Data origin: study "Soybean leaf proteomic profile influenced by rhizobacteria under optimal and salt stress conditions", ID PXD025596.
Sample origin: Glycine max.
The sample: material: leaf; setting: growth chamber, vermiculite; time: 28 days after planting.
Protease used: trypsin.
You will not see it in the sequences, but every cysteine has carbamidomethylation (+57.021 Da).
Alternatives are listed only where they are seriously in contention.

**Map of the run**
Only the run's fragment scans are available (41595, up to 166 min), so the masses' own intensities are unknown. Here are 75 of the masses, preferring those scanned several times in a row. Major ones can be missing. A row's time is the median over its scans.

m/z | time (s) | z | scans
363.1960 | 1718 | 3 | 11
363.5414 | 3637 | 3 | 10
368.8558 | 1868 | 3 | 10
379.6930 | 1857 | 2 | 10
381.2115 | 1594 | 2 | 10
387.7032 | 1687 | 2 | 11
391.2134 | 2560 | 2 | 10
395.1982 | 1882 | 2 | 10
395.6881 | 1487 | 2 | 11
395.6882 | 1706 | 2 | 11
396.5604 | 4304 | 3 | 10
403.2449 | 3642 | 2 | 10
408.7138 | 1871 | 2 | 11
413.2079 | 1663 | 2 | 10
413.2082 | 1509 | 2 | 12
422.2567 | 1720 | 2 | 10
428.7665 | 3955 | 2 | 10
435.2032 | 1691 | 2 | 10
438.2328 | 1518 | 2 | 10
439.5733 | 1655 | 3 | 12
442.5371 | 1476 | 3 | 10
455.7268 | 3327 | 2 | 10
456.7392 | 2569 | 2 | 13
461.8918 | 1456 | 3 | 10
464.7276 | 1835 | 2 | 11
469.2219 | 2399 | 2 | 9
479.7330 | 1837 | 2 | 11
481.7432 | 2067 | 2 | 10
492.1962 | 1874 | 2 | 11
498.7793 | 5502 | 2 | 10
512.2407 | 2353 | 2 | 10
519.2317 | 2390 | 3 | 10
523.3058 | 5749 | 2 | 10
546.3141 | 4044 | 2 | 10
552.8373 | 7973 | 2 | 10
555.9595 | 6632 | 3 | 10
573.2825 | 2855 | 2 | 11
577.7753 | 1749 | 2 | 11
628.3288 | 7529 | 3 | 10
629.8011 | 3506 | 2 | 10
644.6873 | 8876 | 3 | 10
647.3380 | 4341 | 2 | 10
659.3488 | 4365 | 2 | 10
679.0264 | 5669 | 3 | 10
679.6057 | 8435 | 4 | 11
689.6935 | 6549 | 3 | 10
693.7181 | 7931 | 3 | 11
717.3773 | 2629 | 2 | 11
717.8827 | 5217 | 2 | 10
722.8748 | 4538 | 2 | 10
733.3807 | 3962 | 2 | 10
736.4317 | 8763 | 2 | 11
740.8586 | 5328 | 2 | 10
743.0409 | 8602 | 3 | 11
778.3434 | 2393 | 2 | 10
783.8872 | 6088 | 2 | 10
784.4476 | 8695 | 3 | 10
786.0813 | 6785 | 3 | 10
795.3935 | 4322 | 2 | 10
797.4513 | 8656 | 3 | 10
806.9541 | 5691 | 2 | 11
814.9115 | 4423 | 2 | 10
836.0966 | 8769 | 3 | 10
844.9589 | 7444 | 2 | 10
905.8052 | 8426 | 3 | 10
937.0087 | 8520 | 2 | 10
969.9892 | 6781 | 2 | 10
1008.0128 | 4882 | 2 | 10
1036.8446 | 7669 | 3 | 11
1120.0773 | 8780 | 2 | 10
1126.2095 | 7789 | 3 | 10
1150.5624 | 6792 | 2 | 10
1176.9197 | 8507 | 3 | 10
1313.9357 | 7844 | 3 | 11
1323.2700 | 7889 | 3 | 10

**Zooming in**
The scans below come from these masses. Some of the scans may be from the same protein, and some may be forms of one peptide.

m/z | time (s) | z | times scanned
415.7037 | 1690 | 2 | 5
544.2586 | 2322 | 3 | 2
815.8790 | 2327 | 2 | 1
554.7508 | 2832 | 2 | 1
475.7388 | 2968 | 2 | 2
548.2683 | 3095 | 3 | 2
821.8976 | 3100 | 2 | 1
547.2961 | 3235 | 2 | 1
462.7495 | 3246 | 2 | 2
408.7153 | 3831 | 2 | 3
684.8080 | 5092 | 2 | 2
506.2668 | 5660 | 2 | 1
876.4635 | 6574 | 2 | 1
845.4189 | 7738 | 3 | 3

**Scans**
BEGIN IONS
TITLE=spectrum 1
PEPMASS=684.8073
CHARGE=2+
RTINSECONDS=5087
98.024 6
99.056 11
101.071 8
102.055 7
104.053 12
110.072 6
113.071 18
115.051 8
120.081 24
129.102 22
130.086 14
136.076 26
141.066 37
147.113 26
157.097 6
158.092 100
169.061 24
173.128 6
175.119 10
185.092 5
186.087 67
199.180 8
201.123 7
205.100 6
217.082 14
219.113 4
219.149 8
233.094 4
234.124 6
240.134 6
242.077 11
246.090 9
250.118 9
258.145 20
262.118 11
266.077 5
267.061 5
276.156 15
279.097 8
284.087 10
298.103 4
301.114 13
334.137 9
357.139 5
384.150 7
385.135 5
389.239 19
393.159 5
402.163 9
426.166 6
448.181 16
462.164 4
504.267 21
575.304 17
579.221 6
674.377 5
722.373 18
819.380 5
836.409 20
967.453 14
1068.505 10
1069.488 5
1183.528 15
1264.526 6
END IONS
Fragment ions: 147.113 = y1 +K, 276.156 = y2 +E, 389.239 = y3 +I, 504.267 = y4 +D, 575.304 = y5 +A, 722.373 = y6 +F, 836.409 = y7 +N, 967.453 = y8 +M, 1068.505 = y9 +T, 1183.528 = y10 +D, 186.087 = b2 +NA, 301.114 = b3 +D, 402.163 = b4 +T, 129.102 = y1-H2O, 130.086 = y1-NH3, 258.145 = y2-H2O, 169.061 = b2-NH3, 284.087 = b3-NH3, 384.150 = b4-H2O, 385.135 = b4-NH3, 158.092 = a2, 205.100 = int(TM-CO), 217.082 = int(DT), 219.113 = int(FA), 233.094 = int(TM), 234.124 = int(NF-CO), 246.090 = int(MN), 262.118 = int(NF), 334.137 = int(FAD), 393.159 = int(MNF), 448.181 = int(NFAD), 462.164 = int(DTMN), 102.055 = imm. E, 104.053 = imm. M, 120.081 = imm. F
Candidates:
1. NADTMNFADIEK (confident)
From: dihydrolipoyllysine-residue succinyltransferase (LOC100799149, I1JJB5)

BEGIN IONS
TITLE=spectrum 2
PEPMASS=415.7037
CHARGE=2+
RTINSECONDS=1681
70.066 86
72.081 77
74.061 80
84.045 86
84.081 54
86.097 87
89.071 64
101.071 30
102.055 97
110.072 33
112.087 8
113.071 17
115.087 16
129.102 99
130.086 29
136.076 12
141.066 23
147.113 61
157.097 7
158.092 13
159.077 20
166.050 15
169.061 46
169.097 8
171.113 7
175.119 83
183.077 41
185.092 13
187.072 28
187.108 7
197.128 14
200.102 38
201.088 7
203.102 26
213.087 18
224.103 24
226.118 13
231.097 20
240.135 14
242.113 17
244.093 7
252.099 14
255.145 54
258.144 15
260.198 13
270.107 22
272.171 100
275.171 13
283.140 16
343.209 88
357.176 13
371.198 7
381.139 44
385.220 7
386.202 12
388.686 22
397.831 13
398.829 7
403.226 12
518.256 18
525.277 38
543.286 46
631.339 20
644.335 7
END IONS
Fragment ions: 175.119 = y1 +R, 272.171 = y2 +P, 343.209 = y3 +A, 543.286 = y5 +EA, 644.335 = y6 +T, 187.072 = b2 +EG, 158.092 = y1-NH3, 255.145 = y2-NH3, 525.277 = y5-H2O, 169.061 = b2-H2O, 270.107 = b3-H2O, 102.055 = a1, 159.077 = a2, 240.135 = int(AAP), 70.066 = imm. P, 74.061 = imm. T, 84.045 = imm. E-H2O, 112.087 = imm. R-NH3
Candidates:
1. EGTEAAPR (confident)
From: Ribosomal protein L37 (LOC100527725, A0A0R4J3X6)

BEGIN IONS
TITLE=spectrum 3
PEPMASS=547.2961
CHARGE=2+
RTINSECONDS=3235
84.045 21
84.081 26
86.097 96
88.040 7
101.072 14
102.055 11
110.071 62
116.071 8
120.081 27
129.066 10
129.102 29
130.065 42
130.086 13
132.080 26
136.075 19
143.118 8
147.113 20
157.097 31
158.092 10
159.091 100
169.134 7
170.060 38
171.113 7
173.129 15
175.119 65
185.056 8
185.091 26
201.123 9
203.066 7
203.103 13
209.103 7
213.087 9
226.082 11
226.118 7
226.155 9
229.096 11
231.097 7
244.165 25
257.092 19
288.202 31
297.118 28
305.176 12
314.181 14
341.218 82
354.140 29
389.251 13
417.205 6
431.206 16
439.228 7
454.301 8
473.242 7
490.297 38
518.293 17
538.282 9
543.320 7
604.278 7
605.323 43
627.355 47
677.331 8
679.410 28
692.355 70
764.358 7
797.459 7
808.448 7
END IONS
Fragment ions: 147.113 = y1 +K, 244.165 = y2 +P, 341.218 = y3 +P, 454.301 = y4 +L, 679.410 = y6 +PQ, 808.448 = y7 +E, 185.091 = b2 +SP, 129.102 = y1-H2O, 130.086 = y1-NH3, 226.155 = y2-H2O, 157.097 = a2, 84.045 = imm. E-H2O, 84.081 = imm. K-NH3, 86.097 = imm. L/I, 101.072 = imm. Q, 102.055 = imm. E
Candidates:
1. SPTEPQLPPK (confident)
From: dihydrolipoyllysine-residue succinyltransferase (LOC100799149, I1JJB5)

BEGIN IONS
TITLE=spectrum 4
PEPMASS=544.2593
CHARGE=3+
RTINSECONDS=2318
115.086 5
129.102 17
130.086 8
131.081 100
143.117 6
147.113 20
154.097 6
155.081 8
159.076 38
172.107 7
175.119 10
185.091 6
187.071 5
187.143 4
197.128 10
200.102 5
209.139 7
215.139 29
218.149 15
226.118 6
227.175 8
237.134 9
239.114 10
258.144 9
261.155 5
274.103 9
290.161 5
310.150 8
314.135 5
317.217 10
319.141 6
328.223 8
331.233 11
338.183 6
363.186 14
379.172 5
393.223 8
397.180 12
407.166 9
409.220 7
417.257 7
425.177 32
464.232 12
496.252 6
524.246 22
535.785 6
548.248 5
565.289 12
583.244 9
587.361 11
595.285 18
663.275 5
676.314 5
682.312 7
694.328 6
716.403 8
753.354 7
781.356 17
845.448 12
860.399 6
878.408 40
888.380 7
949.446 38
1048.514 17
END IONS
Fragment ions: 147.113 = y1 +K, 363.186 = y3 +SE, 464.232 = y4 +T, 694.328 = y6 +ET, 781.356 = y7 +S, 878.408 = y8 +P, 949.446 = y9 +A, 1048.514 = y10 +V, 159.076 = b2 +SA, 274.103 = b3 +D, 583.244 = b6 +ATH, 682.312 = b7 +V, 753.354 = b8 +A, 129.102 = y1-H2O, 130.086 = y1-NH3, 258.144 = y2-H2O, 676.314 = y6-H2O, 860.399 = y8-H2O, 131.081 = a2, 185.091 = int(PS), 187.071 = int(AD), 209.139 = int(HV-CO), 237.134 = int(HV), 239.114 = int(TH), 310.150 = int(ATH), 314.135 = int(PSE), 338.183 = int(THV), 409.220 = int(ATHV), 425.177 = int(DATH)
Candidates:
1. SADATHVAPSETTSEK (confident)
From: a variant or close relative of dihydrolipoyllysine-residue succinyltransferase (LOC100799149, I1JJB5)

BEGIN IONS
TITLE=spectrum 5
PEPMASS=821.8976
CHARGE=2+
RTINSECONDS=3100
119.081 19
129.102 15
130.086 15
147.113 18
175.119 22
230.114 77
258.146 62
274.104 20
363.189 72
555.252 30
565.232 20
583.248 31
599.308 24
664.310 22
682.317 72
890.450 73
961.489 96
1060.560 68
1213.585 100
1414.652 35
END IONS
Fragment ions: 147.113 = y1 +K, 363.189 = y3 +SE, 890.450 = y8, 961.489 = y9 +A, 1060.560 = y10 +V, 599.308 = y11(2+) +H, 274.104 = b3 +SAD, 583.248 = b6 +ATH, 682.317 = b7 +V, 129.102 = y1-H2O, 130.086 = y1-NH3, 258.146 = y2-H2O, 565.232 = b6-H2O, 664.310 = b7-H2O, 555.252 = a6
Candidates:
1. SADATHVAPSETISEK (probable)
From: dihydrolipoyllysine-residue succinyltransferase (LOC100799149, I1JJB5)

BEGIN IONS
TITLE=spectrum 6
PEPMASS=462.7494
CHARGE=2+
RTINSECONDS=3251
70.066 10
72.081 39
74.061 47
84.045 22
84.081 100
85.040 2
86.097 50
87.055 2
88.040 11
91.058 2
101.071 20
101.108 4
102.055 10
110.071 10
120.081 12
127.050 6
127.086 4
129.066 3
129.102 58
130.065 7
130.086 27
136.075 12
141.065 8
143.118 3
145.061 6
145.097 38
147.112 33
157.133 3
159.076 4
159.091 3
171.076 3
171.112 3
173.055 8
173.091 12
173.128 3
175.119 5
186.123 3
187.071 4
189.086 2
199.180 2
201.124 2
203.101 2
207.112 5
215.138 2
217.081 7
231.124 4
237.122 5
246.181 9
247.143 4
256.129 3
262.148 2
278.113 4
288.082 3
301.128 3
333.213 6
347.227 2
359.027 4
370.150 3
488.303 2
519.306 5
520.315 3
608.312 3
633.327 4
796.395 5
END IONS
Fragment ions: 147.112 = y1 +K, 246.181 = y2 +V, 333.213 = y3 +S, 796.395 = y6 +YNW, 129.102 = y1-H2O, 130.086 = y1-NH3, 101.108 = a1, 72.081 = imm. V, 84.081 = imm. K-NH3, 87.055 = imm. N, 136.075 = imm. Y, 159.091 = imm. W
Candidates:
1. KYNWSVK (confident)
From: Ribosomal protein L37 (LOC100527725, A0A0R4J3X6)

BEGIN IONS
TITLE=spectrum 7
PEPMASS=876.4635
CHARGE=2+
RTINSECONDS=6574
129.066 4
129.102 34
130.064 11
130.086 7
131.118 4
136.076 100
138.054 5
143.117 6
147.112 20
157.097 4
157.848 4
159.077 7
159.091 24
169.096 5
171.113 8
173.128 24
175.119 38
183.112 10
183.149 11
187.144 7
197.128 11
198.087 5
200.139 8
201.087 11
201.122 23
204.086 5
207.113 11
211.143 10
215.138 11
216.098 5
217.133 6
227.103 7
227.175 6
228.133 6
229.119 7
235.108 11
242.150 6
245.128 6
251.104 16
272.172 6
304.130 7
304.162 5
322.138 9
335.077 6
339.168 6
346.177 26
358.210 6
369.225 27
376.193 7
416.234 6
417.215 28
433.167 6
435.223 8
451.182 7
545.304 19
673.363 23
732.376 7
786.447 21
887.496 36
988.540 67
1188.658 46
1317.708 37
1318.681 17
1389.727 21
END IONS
Fragment ions: 175.119 = y1 +R, 304.162 = y2 +E, 545.304 = y5 +AAV, 673.363 = y6 +Q, 786.447 = y7 +L, 887.496 = y8 +T, 988.540 = y9 +T, 1188.658 = y11 +SL, 1317.708 = y12 +E, 201.122 = b2 +IS, 435.223 = b4 +YA, 183.112 = b2-H2O, 346.177 = b3-H2O, 417.215 = b4-H2O, 173.128 = a2, 143.117 = int(AV-CO), 171.113 = int(AV), 187.144 = int(LT-CO), 197.128 = int(LT-H2O), 201.087 = int(AE), 207.113 = int(YA-CO), 215.138 = int(LT), 229.119 = int(VE), 235.108 = int(YA), 242.150 = int(LQ), 251.104 = int(SY), 304.130 = int(SYA-H2O), 322.138 = int(SYA), 451.182 = int(SYAE), 136.076 = imm. Y
Candidates:
1. ISYAESLTTLQAAVER (confident)
From: Bifunctional aspartate aminotransferase and glutamate/aspartate-prephenate aminotransferase (LOC100801361, I1K4M0)

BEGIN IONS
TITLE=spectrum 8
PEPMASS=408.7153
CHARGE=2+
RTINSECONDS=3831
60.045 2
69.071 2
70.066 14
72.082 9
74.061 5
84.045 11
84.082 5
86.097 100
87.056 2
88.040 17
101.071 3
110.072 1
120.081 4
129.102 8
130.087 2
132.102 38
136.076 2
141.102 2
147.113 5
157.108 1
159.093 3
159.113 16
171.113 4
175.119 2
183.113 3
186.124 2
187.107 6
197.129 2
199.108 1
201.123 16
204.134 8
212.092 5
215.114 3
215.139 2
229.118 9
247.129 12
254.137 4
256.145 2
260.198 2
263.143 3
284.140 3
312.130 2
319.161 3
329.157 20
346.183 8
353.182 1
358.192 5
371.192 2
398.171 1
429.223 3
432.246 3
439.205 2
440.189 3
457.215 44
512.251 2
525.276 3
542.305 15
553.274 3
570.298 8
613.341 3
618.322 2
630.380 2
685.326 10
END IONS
Fragment ions: 132.102 = y1 +L, 247.129 = y2 +D, 329.157 = b3 +RGD, 457.215 = b4 +Q, 570.298 = b5 +L, 685.326 = b6 +D, 229.118 = y2-H2O, 312.130 = b3-NH3, 439.205 = b4-H2O, 440.189 = b4-NH3, 553.274 = b5-NH3, 429.223 = a4, 542.305 = a5, 84.045 = imm. Q-NH3, 86.097 = imm. L/I, 88.040 = imm. D, 101.071 = imm. Q
Candidates:
1. RGDQLDL (probable)
From: Cytochrome b6-f complex subunit 5 (petG, Q2PMR5)

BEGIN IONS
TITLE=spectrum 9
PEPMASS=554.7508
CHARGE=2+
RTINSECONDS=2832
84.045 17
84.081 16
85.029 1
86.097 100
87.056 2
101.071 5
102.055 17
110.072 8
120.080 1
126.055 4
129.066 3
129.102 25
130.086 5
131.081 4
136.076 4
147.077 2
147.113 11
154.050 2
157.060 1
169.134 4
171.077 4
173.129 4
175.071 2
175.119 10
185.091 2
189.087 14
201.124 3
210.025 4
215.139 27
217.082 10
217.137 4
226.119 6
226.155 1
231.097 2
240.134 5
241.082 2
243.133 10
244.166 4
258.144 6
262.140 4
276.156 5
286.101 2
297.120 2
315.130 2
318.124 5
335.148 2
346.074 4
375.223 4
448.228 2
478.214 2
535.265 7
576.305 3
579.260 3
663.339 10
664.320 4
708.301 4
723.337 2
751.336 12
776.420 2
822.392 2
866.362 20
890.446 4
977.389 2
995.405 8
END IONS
Fragment ions: 175.119 = y1 +R, 335.148 = y2 +C, 448.228 = y3 +L, 535.265 = y4 +S, 751.336 = y6 +SE, 866.362 = y7 +D, 995.405 = y8 +E, 243.133 = b2 +IE, 318.124 = y2-NH3, 977.389 = y8-H2O, 215.139 = a2, 173.129 = int(SL-CO), 189.087 = int(SE-CO), 201.124 = int(SL), 217.082 = int(SE), 84.045 = imm. E-H2O, 86.097 = imm. L/I, 102.055 = imm. E
Candidates:
1. IEDSESLCR (confident)
From: a variant or close relative of Bifunctional aspartate aminotransferase and glutamate/aspartate-prephenate aminotransferase (LOC100801361, I1K4M0)

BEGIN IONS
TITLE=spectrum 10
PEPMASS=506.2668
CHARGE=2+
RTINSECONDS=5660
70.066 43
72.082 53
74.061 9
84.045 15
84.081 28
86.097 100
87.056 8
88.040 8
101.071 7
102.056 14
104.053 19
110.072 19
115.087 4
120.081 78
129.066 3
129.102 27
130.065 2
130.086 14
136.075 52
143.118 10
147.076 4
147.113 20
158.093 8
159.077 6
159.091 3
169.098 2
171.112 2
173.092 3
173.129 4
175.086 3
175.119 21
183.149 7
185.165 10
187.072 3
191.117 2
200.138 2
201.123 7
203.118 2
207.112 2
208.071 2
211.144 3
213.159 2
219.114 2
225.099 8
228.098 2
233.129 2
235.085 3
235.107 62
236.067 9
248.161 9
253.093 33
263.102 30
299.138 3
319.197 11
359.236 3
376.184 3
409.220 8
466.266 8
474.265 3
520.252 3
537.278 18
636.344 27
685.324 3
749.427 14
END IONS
Fragment ions: 175.119 = y1 +R, 409.220 = y3 +SF, 537.278 = y4 +Q, 636.344 = y5 +V, 749.427 = y6 +L, 263.102 = b2 +DF, 376.184 = b3 +L, 158.093 = y1-NH3, 520.252 = y4-NH3, 88.040 = a1, 235.107 = a2, 185.165 = int(LV-CO), 213.159 = int(LV), 72.082 = imm. V, 84.045 = imm. Q-NH3, 86.097 = imm. L/I, 101.071 = imm. Q, 120.081 = imm. F
Candidates:
1. DFLVQSFR (confident)
From: Bifunctional aspartate aminotransferase and glutamate/aspartate-prephenate aminotransferase (LOC100801361, I1K4M0)

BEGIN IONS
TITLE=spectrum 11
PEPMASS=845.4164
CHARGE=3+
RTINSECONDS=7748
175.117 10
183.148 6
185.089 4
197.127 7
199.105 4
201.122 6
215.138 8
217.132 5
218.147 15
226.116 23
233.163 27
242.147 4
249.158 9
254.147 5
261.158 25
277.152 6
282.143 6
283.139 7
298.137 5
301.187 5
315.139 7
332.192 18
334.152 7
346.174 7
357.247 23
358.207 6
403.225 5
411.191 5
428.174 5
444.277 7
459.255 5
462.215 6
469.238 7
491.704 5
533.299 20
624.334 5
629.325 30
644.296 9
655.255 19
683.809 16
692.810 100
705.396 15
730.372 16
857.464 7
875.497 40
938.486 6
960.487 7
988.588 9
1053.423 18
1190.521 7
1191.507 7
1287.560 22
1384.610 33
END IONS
Fragment ions: 218.147 = y2 +AK, 332.192 = y3 +N, 403.225 = y4 +A, 629.325 = y6 +PE, 730.372 = y7 +T, 1190.521 = y11, 1287.560 = y12 +P, 644.296 = y12(2+), 1384.610 = y13 +P, 692.810 = y13(2+), 277.152 = b2 +YL, 624.334 = b5 +SLF, 938.486 = b7 +WQ, 201.122 = y2-NH3, 683.809 = y13-H2O(2+), 346.174 = b3-H2O, 459.255 = b4-H2O, 249.158 = a2, 185.089 = int(PS), 197.127 = int(VP), 199.105 = int(TP), 233.163 = int(LF-CO), 242.147 = int(QL), 261.158 = int(LF), 282.143 = int(PPS), 298.137 = int(PEA), 334.152 = int(FW), 655.255 = int(PPSEED)
Candidates:
1. YLSLFWQLVPPSEEDTPEANAK (confident)
From: glutamate synthase (ferredoxin) (GLYMA_03G128300, A0A368UIE4)

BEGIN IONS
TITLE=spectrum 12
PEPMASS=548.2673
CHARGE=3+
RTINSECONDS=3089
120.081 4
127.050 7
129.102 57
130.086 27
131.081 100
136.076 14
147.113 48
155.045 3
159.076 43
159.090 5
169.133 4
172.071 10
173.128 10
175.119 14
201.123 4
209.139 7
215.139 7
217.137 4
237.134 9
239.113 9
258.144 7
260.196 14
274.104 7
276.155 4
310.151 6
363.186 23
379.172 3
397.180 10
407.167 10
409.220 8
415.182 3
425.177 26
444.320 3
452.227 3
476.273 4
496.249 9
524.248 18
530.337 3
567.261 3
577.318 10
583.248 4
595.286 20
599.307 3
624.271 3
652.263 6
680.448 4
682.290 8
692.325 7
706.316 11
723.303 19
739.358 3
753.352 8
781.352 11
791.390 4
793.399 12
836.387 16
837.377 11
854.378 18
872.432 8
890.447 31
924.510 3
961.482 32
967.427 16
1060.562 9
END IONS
Same neutral mass as scan 5, at another charge and at about the same time. Shared peaks include that scan's b3, b6, y1, y3, y8, y9, y10 and y11(2+).
Fragment ions: 147.113 = y1 +K, 276.155 = y2 +E, 363.186 = y3 +S, 476.273 = y4 +I, 577.318 = y5 +T, 793.399 = y7 +SE, 890.447 = y8 +P, 961.482 = y9 +A, 1060.562 = y10 +V, 599.307 = y11(2+) +H, 159.076 = b2 +SA, 274.104 = b3 +D, 583.248 = b6 +ATH, 753.352 = b8 +VA, 129.102 = y1-H2O, 130.086 = y1-NH3, 258.144 = y2-H2O, 872.432 = y8-H2O, 131.081 = a2, 173.128 = int(IS-CO), 201.123 = int(IS), 209.139 = int(HV-CO), 215.139 = int(TI), 237.134 = int(HV), 239.113 = int(TH), 310.151 = int(ATH), 409.220 = int(ATHV), 415.182 = int(PSET), 425.177 = int(DATH)
Candidates:
1. SADATHVAPSETISEK (confident)
From: dihydrolipoyllysine-residue succinyltransferase (LOC100799149, I1JJB5)
Apparently also in the isolation window: GNEDHVAIIK (2+, m/z 548.29): 172.071 = b2, 260.196 = y2, 444.320 = y4, 680.448 = y6, 723.303 = b7, 836.387 = b8, 924.510 = y8

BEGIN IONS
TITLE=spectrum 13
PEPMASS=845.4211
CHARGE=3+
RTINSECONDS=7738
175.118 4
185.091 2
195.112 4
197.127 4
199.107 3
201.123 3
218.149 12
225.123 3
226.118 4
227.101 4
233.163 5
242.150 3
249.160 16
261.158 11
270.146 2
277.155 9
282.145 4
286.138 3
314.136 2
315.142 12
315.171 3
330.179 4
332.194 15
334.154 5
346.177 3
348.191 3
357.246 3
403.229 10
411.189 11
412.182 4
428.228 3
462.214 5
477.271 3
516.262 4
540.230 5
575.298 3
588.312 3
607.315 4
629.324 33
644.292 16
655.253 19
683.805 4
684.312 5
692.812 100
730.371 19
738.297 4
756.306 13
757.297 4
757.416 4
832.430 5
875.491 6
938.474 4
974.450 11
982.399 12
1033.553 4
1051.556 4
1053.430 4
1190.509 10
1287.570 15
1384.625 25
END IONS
Same precursor as scan 11 and at about the same time. Recurring here: scan 11's y4, y6, y7, y11, y12, y12(2+), y13 and y13(2+).
Fragment ions: 218.149 = y2 +AK, 332.194 = y3 +N, 403.229 = y4 +A, 629.324 = y6 +PE, 315.171 = y6(2+), 730.371 = y7 +T, 974.450 = y9 +ED, 1190.509 = y11 +SE, 1287.570 = y12 +P, 644.292 = y12(2+), 1384.625 = y13 +P, 692.812 = y13(2+), 277.155 = b2 +YL, 477.271 = b4 +SL, 938.474 = b7 +FWQ, 1051.556 = b8 +L, 201.123 = y2-NH3, 683.805 = y13-H2O(2+), 684.312 = y13-NH3(2+), 346.177 = b3-H2O, 1033.553 = b8-H2O, 249.160 = a2, 185.091 = int(PS), 195.112 = int(PP), 197.127 = int(VP), 199.107 = int(TP), 227.101 = int(PE), 233.163 = int(LF-CO), 242.150 = int(QL), 261.158 = int(LF), 282.145 = int(PPS), 314.136 = int(PSE), 315.142 = int(WQ), 330.179 = int(SLF-H2O), 334.154 = int(FW), 348.191 = int(SLF), 411.189 = int(PPSE), 412.182 = int(PEAN), 428.228 = int(WQL), 462.214 = int(FWQ), 540.230 = int(PPSEE), 575.298 = int(LFWQ), 655.253 = int(PPSEED)
Candidates:
1. YLSLFWQLVPPSEEDTPEANAK (confident)
From: glutamate synthase (ferredoxin) (GLYMA_03G128300, A0A368UIE4)

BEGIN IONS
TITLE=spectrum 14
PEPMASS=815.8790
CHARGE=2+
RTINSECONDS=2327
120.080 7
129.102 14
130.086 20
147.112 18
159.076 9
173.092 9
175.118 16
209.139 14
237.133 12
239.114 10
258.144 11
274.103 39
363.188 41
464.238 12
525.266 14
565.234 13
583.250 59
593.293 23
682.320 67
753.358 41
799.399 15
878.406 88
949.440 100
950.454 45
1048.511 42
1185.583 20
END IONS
The same neutral mass as scan 4, at another charge and at about the same time. Shared peaks include that scan's b7, b8, y1, y3, y4, y8, y9 and y10.
Fragment ions: 147.112 = y1 +K, 363.188 = y3 +SE, 464.238 = y4 +T, 878.406 = y8, 949.440 = y9 +A, 1048.511 = y10 +V, 1185.583 = y11 +H, 593.293 = y11(2+), 159.076 = b2 +SA, 274.103 = b3 +D, 583.250 = b6 +ATH, 682.320 = b7 +V, 753.358 = b8 +A, 129.102 = y1-H2O, 130.086 = y1-NH3, 258.144 = y2-H2O, 565.234 = b6-H2O, 173.092 = int(AT), 209.139 = int(HV-CO), 237.133 = int(HV), 239.114 = int(TH)
Candidates:
1. SADATHVAPSETTSEK (confident)
From: a variant or close relative of dihydrolipoyllysine-residue succinyltransferase (LOC100799149, I1JJB5)

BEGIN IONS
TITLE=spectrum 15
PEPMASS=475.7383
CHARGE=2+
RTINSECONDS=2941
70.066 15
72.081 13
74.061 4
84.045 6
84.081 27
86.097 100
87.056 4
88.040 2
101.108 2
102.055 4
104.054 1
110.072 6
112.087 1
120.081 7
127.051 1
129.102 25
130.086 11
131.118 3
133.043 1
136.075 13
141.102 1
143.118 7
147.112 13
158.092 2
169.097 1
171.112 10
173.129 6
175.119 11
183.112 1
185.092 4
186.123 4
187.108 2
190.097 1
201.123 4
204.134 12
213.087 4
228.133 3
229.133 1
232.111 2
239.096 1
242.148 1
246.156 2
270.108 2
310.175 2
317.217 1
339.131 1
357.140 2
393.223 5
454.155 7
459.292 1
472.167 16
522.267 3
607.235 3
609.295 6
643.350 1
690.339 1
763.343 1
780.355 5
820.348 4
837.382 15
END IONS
Fragment ions: 175.119 = y1 +R, 246.156 = y2 +A, 393.223 = y3 +F, 522.267 = y4 +E, 609.295 = y5 +S, 780.355 = y7 +GN, 837.382 = y8 +G, 171.112 = b2 +LG, 228.133 = b3 +G, 158.092 = y1-NH3, 229.133 = y2-NH3, 763.343 = y7-NH3, 820.348 = y8-NH3, 143.118 = a2, 84.045 = imm. E-H2O, 86.097 = imm. L/I, 87.056 = imm. N, 102.055 = imm. E, 112.087 = imm. R-NH3, 120.081 = imm. F
Candidates:
1. LGGNSEFAR (confident)
From: Saccharopine dehydrogenase NADP binding domain-containing protein (LOC100781532, I1LPD1)

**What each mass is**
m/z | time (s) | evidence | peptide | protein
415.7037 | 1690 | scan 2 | EGTEAAPR | Ribosomal protein L37 (A0A0R4J3X6)
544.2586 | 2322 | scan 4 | SADATHVAPSETTSEK | a variant or close relative of dihydrolipoyllysine-residue succinyltransferase (I1JJB5)
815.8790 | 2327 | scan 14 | SADATHVAPSETTSEK | a variant or close relative of dihydrolipoyllysine-residue succinyltransferase (I1JJB5)
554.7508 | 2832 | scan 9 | IEDSESLCR | a variant or close relative of Bifunctional aspartate aminotransferase and glutamate/aspartate-prephenate aminotransferase (I1K4M0)
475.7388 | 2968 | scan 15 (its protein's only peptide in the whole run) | LGGNSEFAR | Saccharopine dehydrogenase NADP binding domain-containing protein (I1LPD1) (rests on one peptide)
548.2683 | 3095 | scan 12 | SADATHVAPSETISEK | dihydrolipoyllysine-residue succinyltransferase (I1JJB5)
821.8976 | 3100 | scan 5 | SADATHVAPSETISEK | dihydrolipoyllysine-residue succinyltransferase (I1JJB5)
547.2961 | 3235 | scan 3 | SPTEPQLPPK | dihydrolipoyllysine-residue succinyltransferase (I1JJB5)
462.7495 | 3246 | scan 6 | KYNWSVK | Ribosomal protein L37 (A0A0R4J3X6)
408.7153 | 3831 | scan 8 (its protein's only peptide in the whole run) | RGDQLDL | petG (rests on one peptide)
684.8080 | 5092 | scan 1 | NADTMNFADIEK | dihydrolipoyllysine-residue succinyltransferase (I1JJB5)
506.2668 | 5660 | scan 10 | DFLVQSFR | Bifunctional aspartate aminotransferase and glutamate/aspartate-prephenate aminotransferase (I1K4M0)
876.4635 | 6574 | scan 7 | ISYAESLTTLQAAVER | Bifunctional aspartate aminotransferase and glutamate/aspartate-prephenate aminotransferase (I1K4M0)
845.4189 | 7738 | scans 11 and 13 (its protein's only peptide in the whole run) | YLSLFWQLVPPSEEDTPEANAK | glutamate synthase (ferredoxin) (A0A368UIE4) (rests on one peptide)

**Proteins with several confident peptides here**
- Scans 1, 3, 4, 5, 12 and 14: 4 peptides of dihydrolipoyllysine-residue succinyltransferase (LOC100799149, I1JJB5) or of its close relatives.
- Scans 2 and 6: 2 peptides of Ribosomal protein L37 (LOC100527725, A0A0R4J3X6). These scans cover residues 46-52 and 80-87 of its 95 residues.
- Scans 7, 9 and 10: 3 peptides of Bifunctional aspartate aminotransferase and glutamate/aspartate-prephenate aminotransferase (LOC100801361, I1K4M0) or of its close relatives.